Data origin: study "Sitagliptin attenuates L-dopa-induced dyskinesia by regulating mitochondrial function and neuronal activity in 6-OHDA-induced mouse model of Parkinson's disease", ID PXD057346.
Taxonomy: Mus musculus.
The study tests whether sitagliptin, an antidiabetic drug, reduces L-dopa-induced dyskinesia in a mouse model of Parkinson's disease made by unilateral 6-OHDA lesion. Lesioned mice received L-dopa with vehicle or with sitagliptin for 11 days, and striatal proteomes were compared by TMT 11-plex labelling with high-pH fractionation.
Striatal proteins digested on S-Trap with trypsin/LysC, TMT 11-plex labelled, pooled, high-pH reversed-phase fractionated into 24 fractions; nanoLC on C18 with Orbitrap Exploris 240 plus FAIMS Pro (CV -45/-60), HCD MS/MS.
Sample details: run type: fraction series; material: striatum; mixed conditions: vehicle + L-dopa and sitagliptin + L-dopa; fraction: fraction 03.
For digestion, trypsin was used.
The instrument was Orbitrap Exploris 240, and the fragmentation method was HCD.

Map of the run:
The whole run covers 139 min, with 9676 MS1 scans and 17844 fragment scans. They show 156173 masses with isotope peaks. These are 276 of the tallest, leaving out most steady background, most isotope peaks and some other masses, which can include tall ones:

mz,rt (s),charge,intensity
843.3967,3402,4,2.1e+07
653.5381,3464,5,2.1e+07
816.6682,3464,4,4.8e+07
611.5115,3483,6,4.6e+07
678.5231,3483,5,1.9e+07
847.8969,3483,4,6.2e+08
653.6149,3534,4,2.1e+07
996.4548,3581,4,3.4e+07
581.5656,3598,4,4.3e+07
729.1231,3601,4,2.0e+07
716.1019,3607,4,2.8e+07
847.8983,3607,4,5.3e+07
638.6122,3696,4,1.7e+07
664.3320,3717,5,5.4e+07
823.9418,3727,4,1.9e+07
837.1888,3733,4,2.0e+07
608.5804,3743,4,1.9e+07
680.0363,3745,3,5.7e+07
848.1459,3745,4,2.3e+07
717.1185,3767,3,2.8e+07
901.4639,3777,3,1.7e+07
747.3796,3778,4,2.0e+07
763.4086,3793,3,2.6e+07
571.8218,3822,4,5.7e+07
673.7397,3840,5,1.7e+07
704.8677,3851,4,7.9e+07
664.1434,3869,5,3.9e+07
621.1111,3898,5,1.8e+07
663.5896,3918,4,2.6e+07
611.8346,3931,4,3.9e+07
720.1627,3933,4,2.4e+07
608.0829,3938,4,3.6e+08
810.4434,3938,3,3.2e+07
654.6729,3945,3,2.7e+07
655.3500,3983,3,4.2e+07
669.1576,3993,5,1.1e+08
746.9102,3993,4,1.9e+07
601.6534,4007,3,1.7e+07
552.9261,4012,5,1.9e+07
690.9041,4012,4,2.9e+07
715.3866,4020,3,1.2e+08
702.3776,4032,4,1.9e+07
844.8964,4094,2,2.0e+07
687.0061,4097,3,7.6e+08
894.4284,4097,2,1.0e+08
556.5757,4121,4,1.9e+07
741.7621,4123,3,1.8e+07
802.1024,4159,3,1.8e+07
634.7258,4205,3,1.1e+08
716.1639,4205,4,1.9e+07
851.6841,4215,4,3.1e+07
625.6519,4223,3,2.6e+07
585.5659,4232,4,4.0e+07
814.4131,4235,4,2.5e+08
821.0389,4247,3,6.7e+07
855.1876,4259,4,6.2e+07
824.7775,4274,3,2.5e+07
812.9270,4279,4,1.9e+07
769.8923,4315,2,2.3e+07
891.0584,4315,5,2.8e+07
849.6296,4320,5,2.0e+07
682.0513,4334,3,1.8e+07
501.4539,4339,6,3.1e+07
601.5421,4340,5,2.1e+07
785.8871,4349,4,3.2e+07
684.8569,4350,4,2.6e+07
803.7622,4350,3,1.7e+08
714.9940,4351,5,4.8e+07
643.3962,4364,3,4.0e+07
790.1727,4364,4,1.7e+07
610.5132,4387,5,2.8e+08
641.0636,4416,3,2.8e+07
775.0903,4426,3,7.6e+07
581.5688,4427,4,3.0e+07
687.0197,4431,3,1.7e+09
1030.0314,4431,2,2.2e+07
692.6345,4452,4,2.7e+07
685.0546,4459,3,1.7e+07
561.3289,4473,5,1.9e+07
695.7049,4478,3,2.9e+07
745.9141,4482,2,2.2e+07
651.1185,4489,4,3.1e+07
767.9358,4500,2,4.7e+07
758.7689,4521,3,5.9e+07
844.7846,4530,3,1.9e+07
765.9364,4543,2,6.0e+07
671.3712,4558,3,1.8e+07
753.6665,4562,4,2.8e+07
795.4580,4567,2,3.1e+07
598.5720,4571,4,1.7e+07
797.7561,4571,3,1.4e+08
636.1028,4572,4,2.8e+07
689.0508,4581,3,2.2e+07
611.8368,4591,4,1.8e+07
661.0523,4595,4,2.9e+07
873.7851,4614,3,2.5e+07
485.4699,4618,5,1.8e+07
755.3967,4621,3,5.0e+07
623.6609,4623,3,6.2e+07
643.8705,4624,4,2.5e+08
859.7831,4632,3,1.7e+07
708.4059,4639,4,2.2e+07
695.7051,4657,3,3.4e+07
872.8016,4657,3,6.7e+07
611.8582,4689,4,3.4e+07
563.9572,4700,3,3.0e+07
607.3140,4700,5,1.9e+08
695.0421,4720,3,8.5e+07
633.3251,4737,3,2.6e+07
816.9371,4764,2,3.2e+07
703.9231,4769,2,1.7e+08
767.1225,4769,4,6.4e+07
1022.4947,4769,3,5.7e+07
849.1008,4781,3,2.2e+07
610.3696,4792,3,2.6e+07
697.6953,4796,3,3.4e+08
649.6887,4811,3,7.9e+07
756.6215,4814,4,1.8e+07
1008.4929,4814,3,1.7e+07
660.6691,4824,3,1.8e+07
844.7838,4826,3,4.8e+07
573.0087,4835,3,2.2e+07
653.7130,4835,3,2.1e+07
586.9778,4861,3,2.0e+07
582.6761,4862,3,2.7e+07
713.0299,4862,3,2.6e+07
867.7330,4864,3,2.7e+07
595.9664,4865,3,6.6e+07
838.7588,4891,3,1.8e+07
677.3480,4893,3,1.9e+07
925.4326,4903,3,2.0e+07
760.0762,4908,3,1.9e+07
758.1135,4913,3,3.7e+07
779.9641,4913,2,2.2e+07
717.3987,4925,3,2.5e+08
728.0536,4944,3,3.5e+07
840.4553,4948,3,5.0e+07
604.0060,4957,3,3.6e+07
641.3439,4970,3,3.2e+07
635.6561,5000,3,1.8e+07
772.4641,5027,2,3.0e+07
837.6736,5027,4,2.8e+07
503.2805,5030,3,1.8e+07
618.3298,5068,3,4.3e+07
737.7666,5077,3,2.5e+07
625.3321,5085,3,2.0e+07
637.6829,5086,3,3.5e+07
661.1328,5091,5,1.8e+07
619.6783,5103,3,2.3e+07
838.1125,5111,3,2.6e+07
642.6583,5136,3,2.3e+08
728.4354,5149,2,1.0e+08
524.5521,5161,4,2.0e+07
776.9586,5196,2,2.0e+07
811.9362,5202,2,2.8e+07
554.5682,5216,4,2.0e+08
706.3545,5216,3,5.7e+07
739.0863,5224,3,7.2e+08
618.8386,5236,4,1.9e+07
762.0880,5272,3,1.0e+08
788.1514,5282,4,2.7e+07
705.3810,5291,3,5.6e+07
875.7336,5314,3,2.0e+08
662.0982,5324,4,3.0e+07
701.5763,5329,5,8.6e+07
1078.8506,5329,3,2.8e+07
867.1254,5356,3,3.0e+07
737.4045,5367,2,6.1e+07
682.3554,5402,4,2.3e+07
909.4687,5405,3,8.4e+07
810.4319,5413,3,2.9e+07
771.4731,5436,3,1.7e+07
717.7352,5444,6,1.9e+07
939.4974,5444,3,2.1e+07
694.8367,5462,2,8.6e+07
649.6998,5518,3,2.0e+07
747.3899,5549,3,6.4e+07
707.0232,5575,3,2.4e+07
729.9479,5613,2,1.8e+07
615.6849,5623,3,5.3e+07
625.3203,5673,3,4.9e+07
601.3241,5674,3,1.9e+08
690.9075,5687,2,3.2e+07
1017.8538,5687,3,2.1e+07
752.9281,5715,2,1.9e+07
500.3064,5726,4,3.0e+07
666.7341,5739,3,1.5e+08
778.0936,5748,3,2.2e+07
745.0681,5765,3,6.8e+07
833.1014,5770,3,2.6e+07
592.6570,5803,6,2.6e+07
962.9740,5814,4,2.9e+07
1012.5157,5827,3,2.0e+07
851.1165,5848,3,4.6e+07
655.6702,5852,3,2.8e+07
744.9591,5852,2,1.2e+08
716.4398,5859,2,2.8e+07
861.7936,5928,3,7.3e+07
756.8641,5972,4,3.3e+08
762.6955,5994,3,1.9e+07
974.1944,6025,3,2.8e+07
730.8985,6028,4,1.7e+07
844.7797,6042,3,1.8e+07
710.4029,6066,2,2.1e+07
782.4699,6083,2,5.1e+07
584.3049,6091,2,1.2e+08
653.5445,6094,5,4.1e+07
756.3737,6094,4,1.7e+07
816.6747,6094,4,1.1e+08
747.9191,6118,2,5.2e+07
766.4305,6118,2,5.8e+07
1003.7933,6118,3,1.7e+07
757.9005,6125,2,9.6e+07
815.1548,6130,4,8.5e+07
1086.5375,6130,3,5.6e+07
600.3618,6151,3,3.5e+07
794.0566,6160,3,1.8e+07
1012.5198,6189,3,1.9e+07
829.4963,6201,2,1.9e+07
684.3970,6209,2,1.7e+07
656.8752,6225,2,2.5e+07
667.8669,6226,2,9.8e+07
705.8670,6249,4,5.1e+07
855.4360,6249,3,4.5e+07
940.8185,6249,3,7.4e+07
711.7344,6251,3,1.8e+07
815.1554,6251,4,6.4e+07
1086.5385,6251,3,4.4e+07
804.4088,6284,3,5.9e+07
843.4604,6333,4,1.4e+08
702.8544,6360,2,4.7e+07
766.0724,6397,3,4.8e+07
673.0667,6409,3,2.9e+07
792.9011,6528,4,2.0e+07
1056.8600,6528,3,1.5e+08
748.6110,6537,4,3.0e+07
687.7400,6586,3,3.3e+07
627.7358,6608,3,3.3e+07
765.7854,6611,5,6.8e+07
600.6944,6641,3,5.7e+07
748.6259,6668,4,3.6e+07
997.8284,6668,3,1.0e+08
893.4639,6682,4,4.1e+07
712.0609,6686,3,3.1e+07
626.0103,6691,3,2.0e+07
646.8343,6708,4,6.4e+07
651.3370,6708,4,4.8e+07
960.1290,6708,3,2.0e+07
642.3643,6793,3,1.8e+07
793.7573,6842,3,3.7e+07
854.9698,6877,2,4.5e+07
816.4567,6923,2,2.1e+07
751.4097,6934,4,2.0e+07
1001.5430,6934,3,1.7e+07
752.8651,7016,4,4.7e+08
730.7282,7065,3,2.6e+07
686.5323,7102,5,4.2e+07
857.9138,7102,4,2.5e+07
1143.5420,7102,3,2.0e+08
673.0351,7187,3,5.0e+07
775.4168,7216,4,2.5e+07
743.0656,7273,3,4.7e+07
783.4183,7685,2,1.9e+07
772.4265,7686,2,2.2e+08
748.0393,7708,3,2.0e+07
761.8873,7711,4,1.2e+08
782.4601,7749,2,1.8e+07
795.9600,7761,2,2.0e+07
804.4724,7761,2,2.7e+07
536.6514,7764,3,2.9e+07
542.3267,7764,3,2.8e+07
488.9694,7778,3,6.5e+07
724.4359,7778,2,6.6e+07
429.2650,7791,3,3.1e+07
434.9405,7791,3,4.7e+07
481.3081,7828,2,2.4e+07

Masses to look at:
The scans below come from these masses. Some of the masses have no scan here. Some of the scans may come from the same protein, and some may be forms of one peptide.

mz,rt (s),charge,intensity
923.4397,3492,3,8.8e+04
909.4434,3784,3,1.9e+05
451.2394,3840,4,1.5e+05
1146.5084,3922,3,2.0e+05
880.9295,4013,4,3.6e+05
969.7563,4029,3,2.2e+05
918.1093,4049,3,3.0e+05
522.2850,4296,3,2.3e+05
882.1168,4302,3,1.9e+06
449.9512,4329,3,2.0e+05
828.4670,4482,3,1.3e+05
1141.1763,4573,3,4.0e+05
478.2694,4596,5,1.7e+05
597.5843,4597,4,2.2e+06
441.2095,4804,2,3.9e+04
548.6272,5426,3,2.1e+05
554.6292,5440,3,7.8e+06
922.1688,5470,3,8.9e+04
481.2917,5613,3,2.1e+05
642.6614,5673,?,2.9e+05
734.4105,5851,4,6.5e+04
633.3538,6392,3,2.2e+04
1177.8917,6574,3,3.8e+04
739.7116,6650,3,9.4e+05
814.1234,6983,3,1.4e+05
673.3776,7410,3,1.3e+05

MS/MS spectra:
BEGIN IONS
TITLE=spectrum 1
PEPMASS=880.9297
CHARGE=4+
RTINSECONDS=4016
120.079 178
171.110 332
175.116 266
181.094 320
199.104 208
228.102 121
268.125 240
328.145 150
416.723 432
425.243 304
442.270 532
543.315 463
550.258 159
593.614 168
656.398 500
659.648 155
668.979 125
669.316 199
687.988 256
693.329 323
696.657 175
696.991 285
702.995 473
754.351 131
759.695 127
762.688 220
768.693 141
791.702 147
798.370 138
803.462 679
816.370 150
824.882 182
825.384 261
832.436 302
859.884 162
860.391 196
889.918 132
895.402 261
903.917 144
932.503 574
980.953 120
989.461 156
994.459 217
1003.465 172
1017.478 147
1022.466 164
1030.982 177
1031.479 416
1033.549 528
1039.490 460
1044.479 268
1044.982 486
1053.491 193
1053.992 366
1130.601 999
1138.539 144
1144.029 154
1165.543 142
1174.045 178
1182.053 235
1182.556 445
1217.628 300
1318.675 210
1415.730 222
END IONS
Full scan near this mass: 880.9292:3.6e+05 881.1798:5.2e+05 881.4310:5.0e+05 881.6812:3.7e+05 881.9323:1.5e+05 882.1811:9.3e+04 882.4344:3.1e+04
Candidates, best first:
  [TMT6plex]-FSRPDESSQNRDSAPTTPTSPTEFLTPGLR | high, 99%
Protein: Sacsin (Sacs, Q9JLC8)
Fragment annotation: y1 +R at 175.116, y4 +PGL at 442.270, y5 +T at 543.315, y6 +L at 656.398, y7 +F at 803.462, y8 +E at 932.503, y9 +T at 1033.549, y10 +P at 1130.601, y11 +S at 1217.628, y12 +T at 1318.675, y13 +P at 1415.730, b5 at 832.436, b5^2 at 416.723, b12^2 at 824.882, b12^3 at 550.258, b14^2 +SA at 903.917, b16^3 +PT at 668.979, b17^2 +T at 1053.491, b19^3 +PT at 768.693, y4-NH3 at 425.243, b7-NH3 at 1031.479, b12-NH3^2 at 816.370, b13-NH3^2 at 859.884, b14-NH3^2 at 895.402, b16-NH3^2 at 994.459, b17-H2O^2 at 1044.479, b17-NH3^2 at 1044.982, b19-NH3^2 at 1144.029, internal GL at 171.110, internal PT-H2O at 181.094, internal PT at 199.104, internal PTE at 328.145, imm(F) at 120.079, b16^3 isotope at 669.316, b12^2 isotope at 825.384, b13-NH3^2 isotope at 860.391, b17^2 isotope at 1053.992

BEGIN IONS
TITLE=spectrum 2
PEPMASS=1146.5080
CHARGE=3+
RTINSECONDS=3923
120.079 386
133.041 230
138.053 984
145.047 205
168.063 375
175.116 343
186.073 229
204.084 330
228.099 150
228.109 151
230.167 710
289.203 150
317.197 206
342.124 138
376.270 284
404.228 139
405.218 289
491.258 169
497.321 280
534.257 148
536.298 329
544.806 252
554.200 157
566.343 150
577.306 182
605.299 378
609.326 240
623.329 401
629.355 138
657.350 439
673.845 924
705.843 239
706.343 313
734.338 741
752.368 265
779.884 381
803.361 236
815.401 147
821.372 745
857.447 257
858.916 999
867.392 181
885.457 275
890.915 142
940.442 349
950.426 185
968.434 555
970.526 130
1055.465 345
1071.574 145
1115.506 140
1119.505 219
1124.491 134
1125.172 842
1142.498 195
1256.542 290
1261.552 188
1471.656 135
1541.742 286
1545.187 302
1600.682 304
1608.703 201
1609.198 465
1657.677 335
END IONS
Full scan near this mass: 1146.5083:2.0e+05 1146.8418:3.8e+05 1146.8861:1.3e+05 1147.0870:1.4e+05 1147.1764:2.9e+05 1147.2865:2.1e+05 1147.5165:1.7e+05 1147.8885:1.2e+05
Candidates, best first:
  [TMT6plex]-SSSNESFSSNQSADSAPDEETLALREFM[Oxidation]R | high, 99%
Protein: Uncharacterized protein KIAA0513 (Kiaa0513, Q8R0A7)
Fragment annotation: y1 +R at 175.116, y11^2 at 705.843, y15^2 at 890.915, b1 +[TMT6plex]-S at 317.197, b2 +S at 404.228, b3 +S at 491.258, b4 +N at 605.299, b5 +E at 734.338, b6 +S at 821.372, b7 +F at 968.434, b8 +S at 1055.465, b9 +S at 1142.498, b10 +N at 1256.542, b14 at 1657.677, y3-CH4SO at 405.218, y4-CH4SO at 534.257, y11-CH4SO^2 at 673.845, y15-CH4SO^2 at 858.916, b6-H2O at 803.361, b7-H2O at 950.426, b9-H2O at 1124.491, a1 at 289.203, a4 at 577.306, a5 at 706.343, a7 at 940.442, parent-CH4SO^3 at 1125.172, internal PDE at 342.124, imm(F) at 120.079, tag ion at 230.167

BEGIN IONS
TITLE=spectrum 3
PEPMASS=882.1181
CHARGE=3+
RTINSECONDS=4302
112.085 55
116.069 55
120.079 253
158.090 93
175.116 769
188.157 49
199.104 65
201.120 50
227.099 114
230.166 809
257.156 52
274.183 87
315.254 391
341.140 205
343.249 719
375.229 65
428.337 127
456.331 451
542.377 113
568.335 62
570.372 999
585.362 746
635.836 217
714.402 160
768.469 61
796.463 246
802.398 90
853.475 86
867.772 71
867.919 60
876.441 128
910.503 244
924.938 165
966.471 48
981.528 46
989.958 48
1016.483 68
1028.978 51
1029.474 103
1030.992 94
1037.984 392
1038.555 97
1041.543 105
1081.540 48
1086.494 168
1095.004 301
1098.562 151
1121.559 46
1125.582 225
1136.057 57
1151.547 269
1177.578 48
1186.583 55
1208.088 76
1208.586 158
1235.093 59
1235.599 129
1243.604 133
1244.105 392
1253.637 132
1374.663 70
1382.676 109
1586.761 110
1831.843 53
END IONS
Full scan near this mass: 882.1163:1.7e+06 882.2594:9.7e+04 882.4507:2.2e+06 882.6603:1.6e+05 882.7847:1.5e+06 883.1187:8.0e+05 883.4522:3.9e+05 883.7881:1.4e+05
Candidates, best first:
  [TMT6plex]-LINPENMGFEQSGQREPLTVR | high, 99%
Protein: Sacsin (Sacs, Q9JLC8)
Fragment annotation: y1 +R at 175.116, y2 +V at 274.183, y3 +T at 375.229, y5 +PL at 585.362, y6 +E at 714.402, y11^2 at 635.836, y14^2 +GFE at 802.398, y15^2 +M at 867.919, y16^2 +N at 924.938, y18^2 +PE at 1037.984, y19^2 +N at 1095.004, y20^2 +I at 1151.547, b1 +[TMT6plex]-L at 343.249, b2 +I at 456.331, b3 +N at 570.372, b5 +PE at 796.463, b6 +N at 910.503, b7 +M at 1041.543, b8 +G at 1098.562, b10 +FE at 1374.663, y1-NH3 at 158.090, y2-NH3 at 257.156, y5-NH3 at 568.335, y7-NH3 at 853.475, y8-NH3 at 981.528, y9-NH3 at 1038.555, y10-NH3 at 1125.582, y11-NH3 at 1253.637, y12-NH3 at 1382.676, y14-NH3 at 1586.761, y16-NH3 at 1831.843, y18-H2O^2 at 1028.978, y18-NH3^2 at 1029.474, y19-NH3^2 at 1086.494, b8-NH3 at 1081.540, a1 at 315.254, a2 at 428.337, a3 at 542.377, a5 at 768.469, parent-NH3^3 at 876.441, internal PE-CO at 199.104, internal TV at 201.120, internal PE at 227.099, internal NPE at 341.140, imm(R-NH3) at 112.085, imm(F) at 120.079, tag ion at 230.166

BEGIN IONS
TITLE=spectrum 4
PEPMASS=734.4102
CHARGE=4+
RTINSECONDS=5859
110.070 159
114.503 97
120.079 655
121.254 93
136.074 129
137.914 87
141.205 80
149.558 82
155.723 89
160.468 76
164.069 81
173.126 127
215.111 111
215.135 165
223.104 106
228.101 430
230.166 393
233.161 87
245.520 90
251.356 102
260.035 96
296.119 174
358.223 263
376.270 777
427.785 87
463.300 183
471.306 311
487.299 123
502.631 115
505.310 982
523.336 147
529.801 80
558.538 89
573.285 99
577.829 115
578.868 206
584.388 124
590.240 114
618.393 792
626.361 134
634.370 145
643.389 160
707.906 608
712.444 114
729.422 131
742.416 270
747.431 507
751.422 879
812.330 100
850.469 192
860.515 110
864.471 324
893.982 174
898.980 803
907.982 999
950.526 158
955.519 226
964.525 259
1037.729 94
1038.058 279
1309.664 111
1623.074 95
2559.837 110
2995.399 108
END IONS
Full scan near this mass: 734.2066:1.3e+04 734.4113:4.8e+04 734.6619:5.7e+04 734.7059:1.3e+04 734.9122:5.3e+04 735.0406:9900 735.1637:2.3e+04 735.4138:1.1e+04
Candidates, best first:
  [TMT6plex]-QLLQSK[TMT6plex]EESPESLFLELEK[TMT6plex] | high, 99%
Protein: Protein virilizer homolog (Virma, A2AIV2)
Fragment annotation: y1 +K[TMT6plex] at 376.270, y2 +E at 505.310, y3 +L at 618.393, y4 +E at 747.431, y5 +L at 860.515, b1 +[TMT6plex]-Q at 358.223, b2 +L at 471.306, b3 +L at 584.388, b4 +Q at 712.444, b6^2 +SK[TMT6plex] at 578.868, b7^2 +E at 643.389, b8^2 +E at 707.906, b9^2 +S at 751.422, b11^2 +PE at 864.471, b12^2 +S at 907.982, b13^2 +L at 964.525, b14^2 +F at 1038.058, y2-H2O at 487.299, y4-H2O at 729.422, b9-H2O^2 at 742.416, b12-H2O^2 at 898.980, b13-H2O^2 at 955.519, imm(F) at 120.079, tag ion at 230.166

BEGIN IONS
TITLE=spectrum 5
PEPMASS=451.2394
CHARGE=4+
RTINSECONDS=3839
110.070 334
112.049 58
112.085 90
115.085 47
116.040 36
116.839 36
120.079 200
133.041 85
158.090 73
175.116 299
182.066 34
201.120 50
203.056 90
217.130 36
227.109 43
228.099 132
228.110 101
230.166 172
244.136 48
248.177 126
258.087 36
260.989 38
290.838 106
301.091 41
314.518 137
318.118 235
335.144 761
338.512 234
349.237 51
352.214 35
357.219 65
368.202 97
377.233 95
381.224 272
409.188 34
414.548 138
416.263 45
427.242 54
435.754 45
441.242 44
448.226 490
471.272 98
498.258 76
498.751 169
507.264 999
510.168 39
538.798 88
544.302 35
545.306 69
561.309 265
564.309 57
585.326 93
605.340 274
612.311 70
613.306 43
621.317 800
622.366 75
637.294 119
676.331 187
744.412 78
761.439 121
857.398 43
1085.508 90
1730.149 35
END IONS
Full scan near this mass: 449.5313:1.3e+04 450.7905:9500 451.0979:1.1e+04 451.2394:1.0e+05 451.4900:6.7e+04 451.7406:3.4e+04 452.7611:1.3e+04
Candidates, best first:
  [TMT6plex]-FLN[Deamidated]RHDLDLIC[Carbamidomethyl]R | high, 98%
Protein: Serine/threonine-protein phosphatase PP1-beta catalytic subunit (Ppp1cb, P62141)
Fragment annotation: y1 +R at 175.116, y2 +C[Carbamidomethyl] at 335.144, y3 +I at 448.226, y4 +L at 561.309, y5 +D at 676.331, b1 +[TMT6plex]-F at 377.233, b3 +LN[Deamidated] at 605.340, b4 +R at 761.439, b4^2 at 381.224, b6^2 +HD at 507.264, b6^3 at 338.512, b8^2 +LD at 621.317, b8^3 at 414.548, y1-NH3 at 158.090, y2-NH3 at 318.118, b4-NH3 at 744.412, b5-NH3^2 at 441.242, b6-H2O^2 at 498.258, b6-NH3^2 at 498.751, b8-H2O^2 at 612.311, a1 at 349.237, internal N[Deamidated]RH at 409.188, imm(H) at 110.070, imm(R-NH3) at 112.085, imm(F) at 120.079, imm(C(cam)) at 133.041, tag ion at 230.166

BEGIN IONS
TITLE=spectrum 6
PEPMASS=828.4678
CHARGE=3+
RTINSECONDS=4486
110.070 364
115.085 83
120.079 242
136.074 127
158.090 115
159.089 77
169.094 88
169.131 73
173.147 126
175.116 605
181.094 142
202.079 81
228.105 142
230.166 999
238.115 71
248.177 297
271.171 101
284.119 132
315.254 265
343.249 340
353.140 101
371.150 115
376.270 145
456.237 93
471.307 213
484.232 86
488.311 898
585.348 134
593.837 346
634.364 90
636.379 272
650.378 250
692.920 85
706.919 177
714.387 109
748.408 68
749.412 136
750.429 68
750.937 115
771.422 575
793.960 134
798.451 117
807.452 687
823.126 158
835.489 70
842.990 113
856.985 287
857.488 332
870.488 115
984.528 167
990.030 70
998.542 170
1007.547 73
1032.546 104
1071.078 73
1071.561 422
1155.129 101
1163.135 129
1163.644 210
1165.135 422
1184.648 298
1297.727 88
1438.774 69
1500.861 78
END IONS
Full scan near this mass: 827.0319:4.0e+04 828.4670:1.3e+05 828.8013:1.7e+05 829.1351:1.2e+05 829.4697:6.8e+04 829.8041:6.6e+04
Candidates, best first:
  [TMT6plex]-LQNEDK[TMT6plex]IISNVPADSLIR | high, 99%
Protein: Tyrosine-protein kinase BAZ1B (Baz1b, Q9Z277)
Fragment annotation: y1 +R at 175.116, y4 +SLI at 488.311, y7 +PAD at 771.422, y8 +V at 870.488, y9 +N at 984.528, y10 +S at 1071.561, y11 +I at 1184.648, y12 +I at 1297.727, y17^2 at 1071.078, b1 +[TMT6plex]-L at 343.249, b2 +Q at 471.307, b3 +N at 585.348, b4 +E at 714.387, b6^2 +DK[TMT6plex] at 593.837, b7^2 +I at 650.378, b8^2 +I at 706.919, b9^2 +S at 750.429, b10^2 +N at 807.452, b11^2 +V at 856.985, b14^2 +PAD at 998.542, b17^2 +SLI at 1155.129, y1-NH3 at 158.090, y2-NH3 at 271.171, b10-H2O^2 at 798.451, b14-NH3^2 at 990.030, a1 at 315.254, internal PA at 169.094, internal SN at 202.079, internal PAD at 284.119, internal PADS at 371.150, internal PADSL at 484.232, tag ion at 230.166, b9^2 isotope at 750.937, b11^2 isotope at 857.488

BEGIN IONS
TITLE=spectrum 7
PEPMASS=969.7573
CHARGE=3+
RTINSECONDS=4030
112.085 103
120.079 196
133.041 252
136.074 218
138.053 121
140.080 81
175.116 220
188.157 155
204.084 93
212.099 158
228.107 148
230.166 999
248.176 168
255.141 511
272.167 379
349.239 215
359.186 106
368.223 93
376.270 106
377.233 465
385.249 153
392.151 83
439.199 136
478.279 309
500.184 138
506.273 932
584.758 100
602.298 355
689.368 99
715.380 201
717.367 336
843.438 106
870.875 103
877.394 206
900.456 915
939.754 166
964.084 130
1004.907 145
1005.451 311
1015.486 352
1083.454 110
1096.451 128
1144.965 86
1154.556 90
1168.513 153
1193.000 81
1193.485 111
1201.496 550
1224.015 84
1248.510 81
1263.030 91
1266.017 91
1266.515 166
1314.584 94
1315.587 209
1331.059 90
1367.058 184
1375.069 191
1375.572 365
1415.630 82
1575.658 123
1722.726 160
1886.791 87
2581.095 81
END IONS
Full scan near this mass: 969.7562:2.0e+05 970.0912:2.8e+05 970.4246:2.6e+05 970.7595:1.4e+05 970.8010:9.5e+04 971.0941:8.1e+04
Candidates, best first:
  [TMT6plex]-FEPNC[Carbamidomethyl]QYFC[Carbamidomethyl]TC[Carbamidomethyl]RDGQIGC[Carbamidomethyl]LPR | high, 99%
Protein: CCN family member 3 (Ccn3, Q64299)
Fragment annotation: y1 +R at 175.116, y2 +P at 272.167, y3 +L at 385.249, y5 +GC[Carbamidomethyl] at 602.298, y6 +I at 715.380, y7 +Q at 843.438, y8 +G at 900.456, y9 +D at 1015.486, y19^2 at 1201.496, y20^2 +E at 1266.017, b1 +[TMT6plex]-F at 377.233, b2 +E at 506.273, b4 +PN at 717.367, b5 +C[Carbamidomethyl] at 877.394, b6 +Q at 1005.451, b7 +Y at 1168.513, b8 +F at 1315.587, y2-NH3 at 255.141, y3-NH3 at 368.223, y10-NH3 at 1154.556, y11-NH3 at 1314.584, y12-NH3 at 1415.630, y13-NH3 at 1575.658, y14-NH3 at 1722.726, b16-NH3^2 at 1144.965, a1 at 349.239, a2 at 478.279, a4 at 689.368, parent-NH3^3 at 964.084, internal PN at 212.099, internal PNC[Carbamidomethyl]Q at 500.184, imm(R-NH3) at 112.085, imm(F) at 120.079, imm(C(cam)) at 133.041, imm(Y) at 136.074, tag ion at 230.166, y20^2 isotope at 1266.515

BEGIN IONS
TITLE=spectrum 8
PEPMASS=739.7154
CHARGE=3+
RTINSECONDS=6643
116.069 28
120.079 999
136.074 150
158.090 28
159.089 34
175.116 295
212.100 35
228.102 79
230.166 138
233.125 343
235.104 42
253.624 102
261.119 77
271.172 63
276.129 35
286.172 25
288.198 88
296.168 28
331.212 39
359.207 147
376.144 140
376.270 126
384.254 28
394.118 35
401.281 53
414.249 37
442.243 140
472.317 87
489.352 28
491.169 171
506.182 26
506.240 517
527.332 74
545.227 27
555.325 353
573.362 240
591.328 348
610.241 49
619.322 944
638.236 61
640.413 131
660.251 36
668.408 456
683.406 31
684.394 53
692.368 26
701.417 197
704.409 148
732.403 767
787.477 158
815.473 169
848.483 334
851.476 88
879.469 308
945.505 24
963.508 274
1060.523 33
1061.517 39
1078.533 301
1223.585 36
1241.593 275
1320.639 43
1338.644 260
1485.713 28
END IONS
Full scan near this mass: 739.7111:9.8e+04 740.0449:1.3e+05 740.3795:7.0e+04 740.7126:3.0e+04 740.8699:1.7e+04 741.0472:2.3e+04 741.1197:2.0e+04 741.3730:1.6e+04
Candidates, best first:
  [TMT6plex]-EM[Oxidation]LLFPYDDFQTAILR | fairly high, 90%
Protein: Dedicator of cytokinesis protein 9 (Dock9, Q8BIK4)
Fragment annotation: y1 +R at 175.116, y2 +L at 288.198, y3 +I at 401.281, y4 +A at 472.317, y5 +T at 573.362, y6 +Q at 701.417, y7 +F at 848.483, y8 +D at 963.508, y9 +D at 1078.533, y10 +Y at 1241.593, y11 +P at 1338.644, y12 +F at 1485.713, b1 +[TMT6plex]-E at 359.207, b2 +M[Oxidation] at 506.240, b3 +L at 619.322, b4 +L at 732.403, b5 +F at 879.469, y1-NH3 at 158.090, y2-NH3 at 271.172, y3-NH3 at 384.254, y6-H2O at 683.406, y6-NH3 at 684.394, y8-H2O at 945.505, y9-H2O at 1060.523, y9-NH3 at 1061.517, y10-H2O at 1223.585, y11-H2O at 1320.639, b2-CH4SO at 442.243, b3-CH4SO at 555.325, b4-CH4SO at 668.408, b5-CH4SO at 815.473, a1 at 331.212, a3 at 591.328, a4 at 704.409, a5 at 851.476, internal PY-CO at 233.125, internal PY at 261.119, internal FQ at 276.129, internal TAI at 286.172, internal PYD at 376.144, internal YDD at 394.118, internal PYDD at 491.169, internal DDFQ at 506.182, internal PYDDF at 638.236, imm(F) at 120.079, imm(Y) at 136.074, tag ion at 230.166

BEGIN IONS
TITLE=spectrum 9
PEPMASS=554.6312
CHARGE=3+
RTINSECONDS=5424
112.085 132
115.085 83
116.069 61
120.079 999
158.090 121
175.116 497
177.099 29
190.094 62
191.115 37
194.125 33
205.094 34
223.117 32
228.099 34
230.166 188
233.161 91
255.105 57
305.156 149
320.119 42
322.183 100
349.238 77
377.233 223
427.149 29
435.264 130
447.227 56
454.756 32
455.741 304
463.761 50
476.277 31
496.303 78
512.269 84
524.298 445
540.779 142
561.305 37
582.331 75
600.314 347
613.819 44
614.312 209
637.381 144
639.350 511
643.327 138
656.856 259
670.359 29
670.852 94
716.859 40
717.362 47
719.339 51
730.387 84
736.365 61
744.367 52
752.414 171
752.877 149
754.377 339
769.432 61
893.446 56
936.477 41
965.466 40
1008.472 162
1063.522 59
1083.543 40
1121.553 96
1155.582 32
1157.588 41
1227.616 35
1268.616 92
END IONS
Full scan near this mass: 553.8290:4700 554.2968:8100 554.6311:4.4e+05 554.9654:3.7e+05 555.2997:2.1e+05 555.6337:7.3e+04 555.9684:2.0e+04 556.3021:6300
Candidates, best first:
  [TMT6plex]-FFIDRDGFLFR | low, 50%
  [TMT6plex]-FFLDRDGFLFR | low, 50%
Mass alone cannot separate the I and L versions.
Protein: BTB/POZ domain-containing protein KCTD8 (Kctd8, Q50H33) (or a close relative)
Fragment annotation (best match): y1 +R at 175.116, y2 +F at 322.183, y3 +L at 435.264, y4 +F at 582.331, y5 +G at 639.350, y6 +D at 754.377, y7^2 +R at 455.741, y10^2 +FID at 643.327, b1 +[TMT6plex]-F at 377.233, b2 +F at 524.298, b3 +I at 637.381, b5^2 +DR at 454.756, b6^2 +D at 512.269, b7^2 +G at 540.779, b8 +F at 1227.616, b8^2 at 614.312, b9^2 +L at 670.852, y1-NH3 at 158.090, y2-NH3 at 305.156, y6-H2O at 736.365, y7-NH3 at 893.446, y7-NH3^2 at 447.227, y8-NH3 at 1008.472, y9-NH3 at 1121.553, y10-NH3 at 1268.616, b7-NH3 at 1063.522, a1 at 349.238, a2 at 496.303, internal GF-CO at 177.099, internal GF at 205.094, internal DGF at 320.119, imm(R-NH3) at 112.085, imm(F) at 120.079, tag ion at 230.166

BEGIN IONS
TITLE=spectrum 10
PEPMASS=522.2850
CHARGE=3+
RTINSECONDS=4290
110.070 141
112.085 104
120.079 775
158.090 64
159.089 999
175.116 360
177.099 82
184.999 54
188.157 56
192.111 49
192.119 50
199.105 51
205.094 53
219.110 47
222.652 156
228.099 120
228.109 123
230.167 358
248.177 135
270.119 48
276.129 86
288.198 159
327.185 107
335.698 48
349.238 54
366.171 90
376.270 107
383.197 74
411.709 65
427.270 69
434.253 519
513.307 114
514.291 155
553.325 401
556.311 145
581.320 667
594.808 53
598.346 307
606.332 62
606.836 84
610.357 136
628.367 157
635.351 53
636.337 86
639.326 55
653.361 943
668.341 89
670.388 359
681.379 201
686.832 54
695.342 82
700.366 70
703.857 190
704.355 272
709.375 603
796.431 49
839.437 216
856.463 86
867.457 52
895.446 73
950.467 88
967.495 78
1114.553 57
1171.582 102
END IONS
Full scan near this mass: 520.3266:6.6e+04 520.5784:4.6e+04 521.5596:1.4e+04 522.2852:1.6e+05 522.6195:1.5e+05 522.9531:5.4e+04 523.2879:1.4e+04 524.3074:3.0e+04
Candidates, best first:
  [TMT6plex]-FGFQWPERLR | high, 99%
Protein: Frizzled-7 (Fzd7, Q61090) (or a close relative)
Fragment annotation: y1 +R at 175.116, y2 +L at 288.198, y3^2 +R at 222.652, y5 +PE at 670.388, y5^2 at 335.698, y6 +W at 856.463, y9^2 +GFQ at 594.808, b2 +[TMT6plex]-FG at 434.253, b3 +F at 581.320, b4 +Q at 709.375, b5 +W at 895.446, b8^2 +PER at 639.326, y1-NH3 at 158.090, y3-NH3 at 427.270, y4-NH3 at 556.311, y5-NH3 at 653.361, y5-NH3^2 at 327.185, y6-NH3 at 839.437, y7-NH3 at 967.495, y8-NH3 at 1114.553, y9-NH3 at 1171.582, a1 at 349.238, a3 at 553.325, a4 at 681.379, a5 at 867.457, internal GF-CO at 177.099, internal GF at 205.094, internal FQ at 276.129, internal PER at 383.197, imm(R-NH3) at 112.085, imm(F) at 120.079, imm(W) at 159.089, tag ion at 230.167

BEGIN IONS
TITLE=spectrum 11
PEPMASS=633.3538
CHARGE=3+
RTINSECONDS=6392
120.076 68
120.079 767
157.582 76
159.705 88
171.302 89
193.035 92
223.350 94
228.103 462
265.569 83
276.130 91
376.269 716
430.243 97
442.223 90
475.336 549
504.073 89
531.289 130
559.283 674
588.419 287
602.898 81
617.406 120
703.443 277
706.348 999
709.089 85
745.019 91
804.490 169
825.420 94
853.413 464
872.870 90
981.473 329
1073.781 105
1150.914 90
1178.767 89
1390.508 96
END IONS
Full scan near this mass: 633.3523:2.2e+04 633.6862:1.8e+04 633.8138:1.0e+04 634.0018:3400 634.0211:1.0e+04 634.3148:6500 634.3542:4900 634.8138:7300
Candidates, best first:
  [TMT6plex]-EAEFFQLTDLVK[TMT6plex] | high, 99%
Protein: BTB/POZ domain-containing protein KCTD8 (Kctd8, Q50H33)
Fragment annotation: y1 +K[TMT6plex] at 376.269, y2 +V at 475.336, y3 +L at 588.419, y4 +D at 703.443, y5 +T at 804.490, b2 +[TMT6plex]-EA at 430.243, b3 +E at 559.283, b4 +F at 706.348, b5 +F at 853.413, b6 +Q at 981.473, a3 at 531.289, a5 at 825.420, internal FQ at 276.130, imm(F) at 120.079

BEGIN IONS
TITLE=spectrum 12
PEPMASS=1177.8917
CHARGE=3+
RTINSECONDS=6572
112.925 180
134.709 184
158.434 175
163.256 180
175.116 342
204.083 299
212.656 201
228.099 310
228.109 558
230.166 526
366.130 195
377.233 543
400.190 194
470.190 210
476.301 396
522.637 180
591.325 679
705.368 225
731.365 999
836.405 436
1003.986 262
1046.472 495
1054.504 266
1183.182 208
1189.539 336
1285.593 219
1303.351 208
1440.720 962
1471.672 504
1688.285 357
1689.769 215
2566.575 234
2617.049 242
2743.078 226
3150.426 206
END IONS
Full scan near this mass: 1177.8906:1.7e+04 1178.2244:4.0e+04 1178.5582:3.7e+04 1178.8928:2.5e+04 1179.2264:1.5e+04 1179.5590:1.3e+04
Candidates, best first:
  [TMT6plex]-FVDGGMFATELEYMRDPSTPLVDLNSNQR | fairly high, 90%
Protein: Phosphoinositide 3-kinase regulatory subunit 4 (Pik3r4, Q8VD65)
Fragment annotation: y1 +R at 175.116, y6 at 731.365, y13 at 1440.720, b1 +[TMT6plex]-F at 377.233, b2 +V at 476.301, b3 +D at 591.325, b5 +GG at 705.368, b6 +M at 836.405, b8 +FA at 1054.504, b13 at 1689.769, b16^2 +MRD at 1046.472, y3-NH3 at 400.190, b21-NH3^2 at 1285.593, tag ion at 230.166

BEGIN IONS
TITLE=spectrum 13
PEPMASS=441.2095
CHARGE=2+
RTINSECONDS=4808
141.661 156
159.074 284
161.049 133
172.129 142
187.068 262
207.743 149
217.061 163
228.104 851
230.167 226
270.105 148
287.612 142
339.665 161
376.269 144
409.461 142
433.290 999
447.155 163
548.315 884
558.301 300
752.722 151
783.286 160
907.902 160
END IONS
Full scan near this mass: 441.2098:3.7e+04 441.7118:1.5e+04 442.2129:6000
Candidates, best first: unassigned

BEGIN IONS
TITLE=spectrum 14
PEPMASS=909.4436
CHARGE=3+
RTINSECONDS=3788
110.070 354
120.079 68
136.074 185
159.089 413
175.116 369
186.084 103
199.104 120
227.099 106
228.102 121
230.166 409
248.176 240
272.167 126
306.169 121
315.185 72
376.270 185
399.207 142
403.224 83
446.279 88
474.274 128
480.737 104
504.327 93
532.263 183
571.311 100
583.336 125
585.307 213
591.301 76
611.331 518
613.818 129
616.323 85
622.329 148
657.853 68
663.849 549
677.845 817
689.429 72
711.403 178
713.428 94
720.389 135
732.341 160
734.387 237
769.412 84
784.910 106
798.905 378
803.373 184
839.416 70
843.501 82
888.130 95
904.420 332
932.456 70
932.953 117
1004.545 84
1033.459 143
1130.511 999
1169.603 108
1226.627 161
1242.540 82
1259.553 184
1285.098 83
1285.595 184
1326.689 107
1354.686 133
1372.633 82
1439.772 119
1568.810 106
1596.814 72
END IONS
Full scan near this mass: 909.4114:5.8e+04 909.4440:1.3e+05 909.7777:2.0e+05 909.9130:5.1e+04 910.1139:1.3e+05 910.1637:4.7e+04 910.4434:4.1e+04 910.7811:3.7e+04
Candidates, best first:
  [TMT6plex]-GWRVPGSAEGQLEPETAAEEVER | high, 99%
Protein: Transmembrane protein 132A (Tmem132a, Q922P8)
Fragment annotation: y1 +R at 175.116, y3 +VE at 403.224, y4 +E at 532.263, y6 +AE at 732.341, y7 +A at 803.373, y8 +T at 904.420, y9 +E at 1033.459, y10 +P at 1130.511, y11 +E at 1259.553, y12 +L at 1372.633, b3^2 +[TMT6plex]-GWR at 315.185, b9 at 1169.603, b9^2 at 585.307, b10 +G at 1226.627, b10^2 at 613.818, b11 +Q at 1354.686, b11^2 at 677.845, b12^2 +L at 734.387, b13 +E at 1596.814, b13^2 at 798.905, b4-NH3 at 711.403, a11 at 1326.689, a13 at 1568.810, internal GQ at 186.084, internal EP-CO at 199.104, internal EP at 227.099, imm(W) at 159.089, tag ion at 230.166

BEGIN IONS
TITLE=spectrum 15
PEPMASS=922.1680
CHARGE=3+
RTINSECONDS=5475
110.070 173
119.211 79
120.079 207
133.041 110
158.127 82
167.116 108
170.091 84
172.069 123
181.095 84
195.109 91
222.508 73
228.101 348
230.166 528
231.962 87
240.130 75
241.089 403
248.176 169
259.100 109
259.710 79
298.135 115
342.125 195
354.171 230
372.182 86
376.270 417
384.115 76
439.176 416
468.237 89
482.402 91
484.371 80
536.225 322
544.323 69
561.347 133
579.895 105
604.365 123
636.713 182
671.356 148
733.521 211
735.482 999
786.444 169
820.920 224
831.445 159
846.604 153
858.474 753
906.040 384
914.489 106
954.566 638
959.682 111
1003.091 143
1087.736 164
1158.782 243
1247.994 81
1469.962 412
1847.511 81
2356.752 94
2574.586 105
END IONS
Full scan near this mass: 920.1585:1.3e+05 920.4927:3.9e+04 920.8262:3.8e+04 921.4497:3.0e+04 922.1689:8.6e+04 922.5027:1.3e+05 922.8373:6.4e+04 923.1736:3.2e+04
Candidates, best first:
  NGSLLDC[Carbamidomethyl]PPPEDPTIAQLLK[TMT6plex]K[TMT6plex] | high, 99%
Protein: Phosphoinositide 3-kinase regulatory subunit 4 (Pik3r4, Q8VD65)
Fragment annotation: y1 +K[TMT6plex] at 376.270, y2 +K[TMT6plex] at 733.521, y3 +L at 846.604, y4 +L at 959.682, y5 +Q at 1087.736, y6 +A at 1158.782, y6^2 at 579.895, y9 +PTI at 1469.962, y9^2 at 735.482, y12^2 +PED at 906.040, y13^2 +P at 954.566, y14^2 +P at 1003.091, b2 +NG at 172.069, b3 +S at 259.100, b4 +L at 372.182, b3-H2O at 241.089, b4-H2O at 354.171, b5-NH3 at 468.237, internal PP-CO at 167.116, internal PP at 195.109, internal PED at 342.125, internal PPED at 439.176, internal PPPED at 536.225, imm(C(cam)) at 133.041, tag ion at 230.166

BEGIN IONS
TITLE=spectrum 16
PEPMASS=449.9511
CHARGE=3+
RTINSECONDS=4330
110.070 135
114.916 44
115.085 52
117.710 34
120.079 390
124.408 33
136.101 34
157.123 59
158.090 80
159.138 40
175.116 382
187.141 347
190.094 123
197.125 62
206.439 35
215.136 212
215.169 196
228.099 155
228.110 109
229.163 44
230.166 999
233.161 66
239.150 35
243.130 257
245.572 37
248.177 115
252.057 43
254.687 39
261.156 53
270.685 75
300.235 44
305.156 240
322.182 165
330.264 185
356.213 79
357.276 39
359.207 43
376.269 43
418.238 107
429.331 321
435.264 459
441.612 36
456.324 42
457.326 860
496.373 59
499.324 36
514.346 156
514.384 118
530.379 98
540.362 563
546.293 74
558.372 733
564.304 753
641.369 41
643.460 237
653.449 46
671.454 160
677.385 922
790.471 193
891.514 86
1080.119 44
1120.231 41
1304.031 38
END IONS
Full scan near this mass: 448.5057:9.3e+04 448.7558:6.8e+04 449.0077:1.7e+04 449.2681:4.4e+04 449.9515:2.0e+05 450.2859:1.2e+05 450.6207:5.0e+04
Candidates, best first:
  K[TMT6plex]VTILELFR | fairly high, 95%
Protein: Solute carrier family 2, facilitated glucose transporter member 1 (Slc2a1, P17809)
Fragment annotation: y1 +R at 175.116, y2 +F at 322.182, y3 +L at 435.264, y4 +E at 564.304, y5 +L at 677.385, y6 +I at 790.471, y7 +T at 891.514, b2 +K[TMT6plex]V at 457.326, b3 +T at 558.372, b4 +I at 671.454, y1-NH3 at 158.090, y2-NH3 at 305.156, y3-NH3 at 418.238, y4-H2O at 546.293, b3-H2O at 540.362, b3-H2O^2 at 270.685, b4-H2O at 653.449, a1 at 330.264, a2 at 429.331, a3 at 530.379, a4 at 643.460, internal TI-CO at 187.141, internal TI-H2O at 197.125, internal TI at 215.136, internal LF-CO at 233.161, internal LE at 243.130, internal LF at 261.156, internal ILE at 356.213, imm(F) at 120.079, tag ion at 230.166

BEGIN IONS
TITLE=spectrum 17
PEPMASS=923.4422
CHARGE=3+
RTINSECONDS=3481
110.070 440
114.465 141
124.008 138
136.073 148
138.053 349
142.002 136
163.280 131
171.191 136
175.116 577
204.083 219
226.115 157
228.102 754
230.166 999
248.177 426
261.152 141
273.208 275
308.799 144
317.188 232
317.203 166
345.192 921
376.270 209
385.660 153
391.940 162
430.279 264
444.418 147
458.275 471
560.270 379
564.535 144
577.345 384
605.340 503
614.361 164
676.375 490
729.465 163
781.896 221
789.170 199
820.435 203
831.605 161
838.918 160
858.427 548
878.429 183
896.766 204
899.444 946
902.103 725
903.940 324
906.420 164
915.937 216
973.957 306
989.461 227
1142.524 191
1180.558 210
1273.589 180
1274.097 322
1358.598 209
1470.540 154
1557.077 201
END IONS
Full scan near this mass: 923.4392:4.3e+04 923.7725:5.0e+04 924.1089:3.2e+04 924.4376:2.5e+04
Candidates, best first:
  [TMT6plex]-DIFAM[Oxidation]DDK[TMT6plex]SENEPIENEAAR | high, 99%
Protein: Succinate--CoA ligase [GDP-forming] subunit beta, mitochondrial (Suclg2, Q9Z2I8)
Fragment annotation: y1 +R at 175.116, y3 +AA at 317.188, y5 +NE at 560.270, y8 +PIE at 899.444, y10 +NE at 1142.524, y12 +SE at 1358.598, y13^2 +K[TMT6plex] at 858.427, y14^2 +D at 915.937, b1 +[TMT6plex]-D at 345.192, b2 +I at 458.275, b3 +F at 605.340, b4 +A at 676.375, b7-CH4SO at 989.461, a2 at 430.279, a3 at 577.345, parent-CH4SO^3 at 902.103, tag ion at 230.166

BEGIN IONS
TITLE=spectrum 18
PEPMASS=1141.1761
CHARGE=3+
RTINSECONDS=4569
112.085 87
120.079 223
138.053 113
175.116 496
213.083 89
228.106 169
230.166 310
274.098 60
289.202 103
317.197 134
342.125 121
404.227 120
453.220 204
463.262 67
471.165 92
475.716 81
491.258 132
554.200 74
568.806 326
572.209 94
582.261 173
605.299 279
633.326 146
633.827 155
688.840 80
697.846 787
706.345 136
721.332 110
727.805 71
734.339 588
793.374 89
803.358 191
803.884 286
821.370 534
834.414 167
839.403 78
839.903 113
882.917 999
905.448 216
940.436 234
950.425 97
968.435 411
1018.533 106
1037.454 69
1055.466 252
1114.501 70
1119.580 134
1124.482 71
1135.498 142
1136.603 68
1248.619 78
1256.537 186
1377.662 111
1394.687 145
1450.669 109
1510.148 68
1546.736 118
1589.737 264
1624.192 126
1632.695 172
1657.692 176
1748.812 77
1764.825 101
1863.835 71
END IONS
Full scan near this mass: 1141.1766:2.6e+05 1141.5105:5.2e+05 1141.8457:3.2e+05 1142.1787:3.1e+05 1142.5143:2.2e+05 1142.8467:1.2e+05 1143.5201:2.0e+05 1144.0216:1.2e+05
Compared with scan 2, this peptide measures about 16.00 Da lighter. Shared peaks include that scan's b4, b5, b6, b7, b8, b10, b14 and y1. Moved by the same mass, divided by the ion's charge: that scan's y11^2 to 697.846, y15^2 to 882.917.
Candidates, best first:
  [TMT6plex]-SSSNESFSSNQSADSAPDEETLALREFMR | high, 99%
Protein: Uncharacterized protein KIAA0513 (Kiaa0513, Q8R0A7)
Fragment annotation: y1 +R at 175.116, y3 +FM at 453.220, y4 +E at 582.261, y9 at 1136.603, y9^2 at 568.806, y10^2 +E at 633.326, y11 +E at 1394.687, y11^2 at 697.846, y13^2 +PD at 803.884, y14^2 +A at 839.403, y15 +S at 1764.825, y15^2 at 882.917, y16^2 +D at 940.436, b1 +[TMT6plex]-S at 317.197, b2 +S at 404.227, b3 +S at 491.258, b4 +N at 605.299, b5 +E at 734.339, b6 +S at 821.370, b7 +F at 968.435, b8 +S at 1055.466, b10 +SN at 1256.537, b14 at 1657.692, b28^2 at 1624.192, y5-NH3 at 721.332, y6-NH3 at 834.414, y7-NH3 at 905.448, y8-NH3 at 1018.533, y9-NH3 at 1119.580, y10-NH3 at 1248.619, y11-NH3 at 1377.662, y11-H2O^2 at 688.840, y13-NH3 at 1589.737, b6-H2O at 803.358, b7-H2O at 950.425, b8-H2O at 1037.454, b9-H2O at 1124.482, a1 at 289.202, a3 at 463.262, a5 at 706.345, a6 at 793.374, parent-NH3^3 at 1135.498, internal PD at 213.083, internal SAD at 274.098, internal PDE at 342.125, internal PDEE at 471.165, internal PDEET at 572.209, imm(R-NH3) at 112.085, imm(F) at 120.079, tag ion at 230.166, y10^2 isotope at 633.827, y14^2 isotope at 839.903

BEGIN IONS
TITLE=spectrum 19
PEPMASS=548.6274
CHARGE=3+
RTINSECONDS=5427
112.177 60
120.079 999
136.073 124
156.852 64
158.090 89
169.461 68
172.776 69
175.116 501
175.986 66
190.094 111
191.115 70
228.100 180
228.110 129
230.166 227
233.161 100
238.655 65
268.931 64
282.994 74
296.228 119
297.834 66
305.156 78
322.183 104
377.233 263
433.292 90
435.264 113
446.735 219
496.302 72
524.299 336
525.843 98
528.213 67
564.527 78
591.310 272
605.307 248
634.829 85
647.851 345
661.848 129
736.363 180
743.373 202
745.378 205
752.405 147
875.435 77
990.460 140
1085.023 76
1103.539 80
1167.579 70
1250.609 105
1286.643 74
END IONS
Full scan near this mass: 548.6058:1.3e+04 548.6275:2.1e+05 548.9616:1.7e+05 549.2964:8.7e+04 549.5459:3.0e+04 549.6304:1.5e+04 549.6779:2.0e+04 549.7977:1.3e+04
Candidates, best first:
  [TMT6plex]-FFIDRD[Dehydrated]GFLFR | low, 45%
  [TMT6plex]-FFLDRD[Dehydrated]GFLFR | low, 45%
Mass alone cannot separate the I and L versions.
Protein: BTB/POZ domain-containing protein KCTD8 (Kctd8, Q50H33) (or a close relative)
Fragment annotation (best match): y1 +R at 175.116, y2 +F at 322.183, y3 +L at 435.264, y6 +D[Dehydrated]GF at 736.363, y7^2 +R at 446.735, b1 +[TMT6plex]-F at 377.233, b2 +F at 524.299, b4 +ID at 752.405, b8^2 at 605.307, b9^2 +L at 661.848, y1-NH3 at 158.090, y2-NH3 at 305.156, y7-NH3 at 875.435, y8-NH3 at 990.460, y9-NH3 at 1103.539, y10-NH3 at 1250.609, a2 at 496.302, imm(F) at 120.079, tag ion at 230.166

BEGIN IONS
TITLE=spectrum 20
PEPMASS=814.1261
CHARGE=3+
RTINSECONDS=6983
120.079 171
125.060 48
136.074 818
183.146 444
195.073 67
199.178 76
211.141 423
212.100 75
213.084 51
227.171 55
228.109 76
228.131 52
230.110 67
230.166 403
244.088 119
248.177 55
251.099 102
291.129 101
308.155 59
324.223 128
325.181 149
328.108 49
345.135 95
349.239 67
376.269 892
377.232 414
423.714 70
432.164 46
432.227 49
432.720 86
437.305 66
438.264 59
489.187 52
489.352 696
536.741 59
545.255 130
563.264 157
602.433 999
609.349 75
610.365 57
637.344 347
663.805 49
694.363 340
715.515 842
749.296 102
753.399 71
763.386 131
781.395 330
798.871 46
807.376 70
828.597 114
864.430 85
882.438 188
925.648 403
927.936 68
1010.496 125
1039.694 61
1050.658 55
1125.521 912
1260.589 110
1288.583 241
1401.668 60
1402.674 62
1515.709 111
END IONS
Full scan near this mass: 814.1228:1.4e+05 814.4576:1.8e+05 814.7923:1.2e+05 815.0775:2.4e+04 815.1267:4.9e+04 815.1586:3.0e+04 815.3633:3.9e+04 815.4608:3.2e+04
Candidates, best first:
  [TMT6plex]-FPYGSTQDYLNPIILIK[TMT6plex] | high, 99%
Protein: Sacsin (Sacs, Q9JLC8)
Fragment annotation: y1 +K[TMT6plex] at 376.269, y2 +I at 489.352, y3 +L at 602.433, y4 +I at 715.515, y5 +I at 828.597, y6 +P at 925.648, y7 +N at 1039.694, b1 +[TMT6plex]-F at 377.232, b3 +PY at 637.344, b4 +G at 694.363, b5 +S at 781.395, b6 +T at 882.438, b7 +Q at 1010.496, b8 +D at 1125.521, b9 +Y at 1288.583, b10 +L at 1401.668, b11 +N at 1515.709, b5-H2O at 763.386, b6-H2O at 864.430, a1 at 349.239, a3 at 609.349, a5 at 753.399, a9 at 1260.589, internal PI-CO at 183.146, internal II-CO at 199.178, internal PI at 211.141, internal NP at 212.100, internal II at 227.171, internal LN at 228.131, internal TQ at 230.110, internal QD at 244.088, internal PII at 324.223, internal LNP at 325.181, internal TQD at 345.135, internal STQD at 432.164, internal PIIL at 437.305, internal LNPI at 438.264, imm(F) at 120.079, imm(Y) at 136.074, tag ion at 230.166, b10 isotope at 1402.674

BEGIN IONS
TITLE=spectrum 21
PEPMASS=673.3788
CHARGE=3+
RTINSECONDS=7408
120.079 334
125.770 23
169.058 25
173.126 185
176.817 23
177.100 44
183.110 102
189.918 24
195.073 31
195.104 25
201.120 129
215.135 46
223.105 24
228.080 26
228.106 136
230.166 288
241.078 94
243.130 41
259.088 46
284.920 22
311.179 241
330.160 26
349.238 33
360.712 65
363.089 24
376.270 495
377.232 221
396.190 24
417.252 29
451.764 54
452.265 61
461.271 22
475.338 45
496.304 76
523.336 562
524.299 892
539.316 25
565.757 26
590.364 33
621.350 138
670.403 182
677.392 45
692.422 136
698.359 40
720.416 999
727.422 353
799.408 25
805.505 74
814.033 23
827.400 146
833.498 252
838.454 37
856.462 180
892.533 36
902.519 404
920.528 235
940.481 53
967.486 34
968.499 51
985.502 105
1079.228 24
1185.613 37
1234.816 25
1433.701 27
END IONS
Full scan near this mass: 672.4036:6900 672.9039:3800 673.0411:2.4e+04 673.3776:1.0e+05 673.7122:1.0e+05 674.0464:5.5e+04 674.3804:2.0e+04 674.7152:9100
Candidates, best first:
  [TMT6plex]-FFPVISLEEGFFK[TMT6plex] | high, 99%
Protein: G protein-activated inward rectifier potassium channel 1 (Kcnj3, P63250)
Fragment annotation: y1 +K[TMT6plex] at 376.270, y2 +F at 523.336, y3 +F at 670.403, y4 +G at 727.422, y5 +E at 856.462, y6 +E at 985.502, y8 +SL at 1185.613, b1 +[TMT6plex]-F at 377.232, b2 +F at 524.299, b3 +P at 621.350, b4 +V at 720.416, b5 +I at 833.498, b6 +S at 920.528, y5-H2O at 838.454, y6-H2O at 967.486, b6-H2O at 902.519, a1 at 349.238, a2 at 496.304, a4 at 692.422, a5 at 805.505, a6 at 892.533, internal IS-CO at 173.126, internal IS-H2O at 183.110, internal IS at 201.120, internal LE-CO at 215.135, internal EE-H2O at 241.078, internal LE at 243.130, internal EE at 259.088, internal SLE at 330.160, imm(F) at 120.079, tag ion at 230.166

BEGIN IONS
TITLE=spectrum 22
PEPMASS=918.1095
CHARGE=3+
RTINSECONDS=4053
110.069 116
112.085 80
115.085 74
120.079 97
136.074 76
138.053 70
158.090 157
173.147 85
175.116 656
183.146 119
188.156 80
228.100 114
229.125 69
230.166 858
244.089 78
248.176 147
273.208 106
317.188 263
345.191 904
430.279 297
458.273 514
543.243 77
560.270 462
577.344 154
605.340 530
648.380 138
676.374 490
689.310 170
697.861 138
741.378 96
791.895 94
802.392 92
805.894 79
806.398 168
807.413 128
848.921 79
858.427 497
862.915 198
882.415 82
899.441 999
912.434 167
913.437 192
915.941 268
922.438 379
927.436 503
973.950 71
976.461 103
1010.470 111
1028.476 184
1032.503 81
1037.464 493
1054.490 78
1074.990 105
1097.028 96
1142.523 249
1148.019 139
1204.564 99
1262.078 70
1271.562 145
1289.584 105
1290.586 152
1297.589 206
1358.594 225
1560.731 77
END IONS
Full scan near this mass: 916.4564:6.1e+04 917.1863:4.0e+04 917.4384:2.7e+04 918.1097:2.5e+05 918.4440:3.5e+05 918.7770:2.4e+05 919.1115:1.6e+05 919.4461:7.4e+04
Compared with scan 17, the neutral mass is about 16.00 Da lighter. Shared peaks include scan 17's y1, y3, y5, y8, y10, y12, y13^2 and y14^2.
Candidates, best first:
  [TMT6plex]-DIFAMDDK[TMT6plex]SENEPIENEAAR | high, 99%
Protein: Succinate--CoA ligase [GDP-forming] subunit beta, mitochondrial (Suclg2, Q9Z2I8)
Fragment annotation: y1 +R at 175.116, y3 +AA at 317.188, y5 +NE at 560.270, y6 +E at 689.310, y7 +I at 802.392, y8 +P at 899.441, y9 +E at 1028.476, y10 +N at 1142.523, y11 +E at 1271.562, y12 +S at 1358.594, y13^2 +K[TMT6plex] at 858.427, y14^2 +D at 915.941, y18^2 at 1148.019, y19^2 +I at 1204.564, b1 +[TMT6plex]-D at 345.191, b2 +I at 458.273, b3 +F at 605.340, b4 +A at 676.374, b5 +M at 807.413, b6 +D at 922.438, b7 +D at 1037.464, b8^2 +K[TMT6plex] at 697.861, b9^2 +S at 741.378, b10^2 +E at 805.894, b11^2 +N at 862.915, b12^2 +E at 927.436, b14^2 +PI at 1032.503, b15^2 +E at 1097.028, y1-NH3 at 158.090, y2-NH3 at 229.125, y5-NH3 at 543.243, y8-NH3 at 882.415, y9-H2O at 1010.470, a2 at 430.279, a3 at 577.344, a4 at 648.380, parent-NH3^3 at 912.434, internal EN at 244.089, imm(R-NH3) at 112.085, imm(F) at 120.079, tag ion at 230.166

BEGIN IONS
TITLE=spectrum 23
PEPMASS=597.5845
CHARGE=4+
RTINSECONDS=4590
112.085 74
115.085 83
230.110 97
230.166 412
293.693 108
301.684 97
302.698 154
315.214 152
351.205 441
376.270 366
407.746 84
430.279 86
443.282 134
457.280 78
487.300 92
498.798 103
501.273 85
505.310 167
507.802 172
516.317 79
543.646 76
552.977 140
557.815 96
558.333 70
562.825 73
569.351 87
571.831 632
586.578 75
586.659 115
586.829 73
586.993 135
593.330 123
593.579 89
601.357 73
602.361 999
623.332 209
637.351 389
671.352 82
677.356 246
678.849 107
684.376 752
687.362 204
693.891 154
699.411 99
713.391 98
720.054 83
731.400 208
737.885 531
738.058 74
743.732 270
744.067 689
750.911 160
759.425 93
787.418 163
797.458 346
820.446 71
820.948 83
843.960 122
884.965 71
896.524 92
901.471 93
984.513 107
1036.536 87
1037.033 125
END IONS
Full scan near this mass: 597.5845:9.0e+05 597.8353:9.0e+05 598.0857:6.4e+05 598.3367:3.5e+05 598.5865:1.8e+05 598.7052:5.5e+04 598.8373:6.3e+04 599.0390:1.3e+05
Candidates, best first:
  [TMT6plex]-SIRDLVTQMINREPEK[TMT6plex] | high, 99%
Protein: Phosphoinositide 3-kinase regulatory subunit 4 (Pik3r4, Q8VD65)
Fragment annotation: y1 +K[TMT6plex] at 376.270, y2 +E at 505.310, y3 +P at 602.361, y3^2 at 301.684, y4 +E at 731.400, y6^2 +NR at 501.273, y7^2 +I at 557.815, y8^2 +M at 623.332, y9^2 +Q at 687.362, y10^2 +T at 737.885, y11^2 +V at 787.418, y12^2 +L at 843.960, y13^2 +D at 901.471, b2 +[TMT6plex]-SI at 430.279, b3^2 +R at 293.693, b4^2 +D at 351.205, b5^2 +L at 407.746, b6^2 +V at 457.280, b7^2 +T at 507.802, b8^2 +Q at 571.831, b9^2 +M at 637.351, b10^2 +I at 693.891, b11^2 +N at 750.911, b12^3 +R at 552.977, b15^3 +EPE at 671.352, y2-H2O at 487.300, y4-H2O at 713.391, y6-NH3 at 984.513, y9-NH3^2 at 678.849, b3-NH3 at 569.351, b4-NH3 at 684.376, b5-NH3 at 797.458, b6-NH3 at 896.524, b7-H2O^2 at 498.798, b8-H2O^2 at 562.825, b12-NH3^2 at 820.446, b13-NH3^2 at 884.965, parent-NH3^4 at 593.330, internal TQ at 230.110, imm(R-NH3) at 112.085, tag ion at 230.166, parent-NH3^4 isotope at 593.579, b12-NH3^2 isotope at 820.948

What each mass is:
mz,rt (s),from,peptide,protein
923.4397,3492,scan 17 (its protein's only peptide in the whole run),[TMT6plex]-DIFAM[Oxidation]DDK[TMT6plex]SENEPIENEAAR,Suclg2 (rests on one peptide)
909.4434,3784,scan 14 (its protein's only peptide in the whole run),[TMT6plex]-GWRVPGSAEGQLEPETAAEEVER,Tmem132a (rests on one peptide)
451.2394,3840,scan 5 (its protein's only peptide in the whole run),[TMT6plex]-FLN[Deamidated]RHDLDLIC[Carbamidomethyl]R,Ppp1cb (rests on one peptide)
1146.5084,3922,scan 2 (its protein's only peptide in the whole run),[TMT6plex]-SSSNESFSSNQSADSAPDEETLALREFM[Oxidation]R,Kiaa0513 (rests on one peptide)
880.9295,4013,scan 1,[TMT6plex]-FSRPDESSQNRDSAPTTPTSPTEFLTPGLR,Sacs
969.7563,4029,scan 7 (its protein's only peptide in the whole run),[TMT6plex]-FEPNC[Carbamidomethyl]QYFC[Carbamidomethyl]TC[Carbamidomethyl]RDGQIGC[Carbamidomethyl]LPR,Ccn3 (rests on one peptide)
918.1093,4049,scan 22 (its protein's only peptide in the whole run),[TMT6plex]-DIFAMDDK[TMT6plex]SENEPIENEAAR,Suclg2 (rests on one peptide)
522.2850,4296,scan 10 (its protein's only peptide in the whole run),[TMT6plex]-FGFQWPERLR,Fzd7 (or a close relative) (rests on one peptide)
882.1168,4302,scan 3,[TMT6plex]-LINPENMGFEQSGQREPLTVR,Sacs
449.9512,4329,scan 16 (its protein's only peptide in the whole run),K[TMT6plex]VTILELFR,Slc2a1 (rests on one peptide)
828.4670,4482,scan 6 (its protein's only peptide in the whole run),[TMT6plex]-LQNEDK[TMT6plex]IISNVPADSLIR,Baz1b (rests on one peptide)
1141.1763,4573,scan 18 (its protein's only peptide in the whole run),[TMT6plex]-SSSNESFSSNQSADSAPDEETLALREFMR,Kiaa0513 (rests on one peptide)
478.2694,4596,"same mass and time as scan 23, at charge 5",[TMT6plex]-SIRDLVTQMINREPEK[TMT6plex],Pik3r4
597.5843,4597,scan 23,[TMT6plex]-SIRDLVTQMINREPEK[TMT6plex],Pik3r4
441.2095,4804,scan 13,not assigned,-
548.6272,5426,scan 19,[TMT6plex]-FFIDRD[Dehydrated]GFLFR (I or L uncertain),Kctd8 (or a close relative)
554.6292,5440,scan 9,[TMT6plex]-FFIDRDGFLFR (I or L uncertain),Kctd8 (or a close relative)
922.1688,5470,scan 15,NGSLLDC[Carbamidomethyl]PPPEDPTIAQLLK[TMT6plex]K[TMT6plex],Pik3r4
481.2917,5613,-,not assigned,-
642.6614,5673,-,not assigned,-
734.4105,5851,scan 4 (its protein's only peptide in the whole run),[TMT6plex]-QLLQSK[TMT6plex]EESPESLFLELEK[TMT6plex],Virma (rests on one peptide)
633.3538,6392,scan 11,[TMT6plex]-EAEFFQLTDLVK[TMT6plex],Kctd8
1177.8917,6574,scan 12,[TMT6plex]-FVDGGMFATELEYMRDPSTPLVDLNSNQR,Pik3r4
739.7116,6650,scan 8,[TMT6plex]-EM[Oxidation]LLFPYDDFQTAILR,Dock9
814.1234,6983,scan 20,[TMT6plex]-FPYGSTQDYLNPIILIK[TMT6plex],Sacs
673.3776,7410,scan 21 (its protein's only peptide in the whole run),[TMT6plex]-FFPVISLEEGFFK[TMT6plex],Kcnj3 (rests on one peptide)

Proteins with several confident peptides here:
- Scans 1, 3 and 20: 3 peptides of Sacsin (Sacs, Q9JLC8). These scans cover residues 1445-1465, 2133-2149 and 4247-4276 of its 4582 residues.
- Scans 9, 11 and 19: 2 peptides of BTB/POZ domain-containing protein KCTD8 (Kctd8, Q50H33). These scans cover residues 97-107 and 133-144 of its 476 residues. 1 of the peptides could also come from a close relative.
- Scans 12, 15 and 23: 3 peptides of Phosphoinositide 3-kinase regulatory subunit 4 (Pik3r4, Q8VD65). These scans cover residues 202-230, 285-300 and 753-773 of its 1358 residues.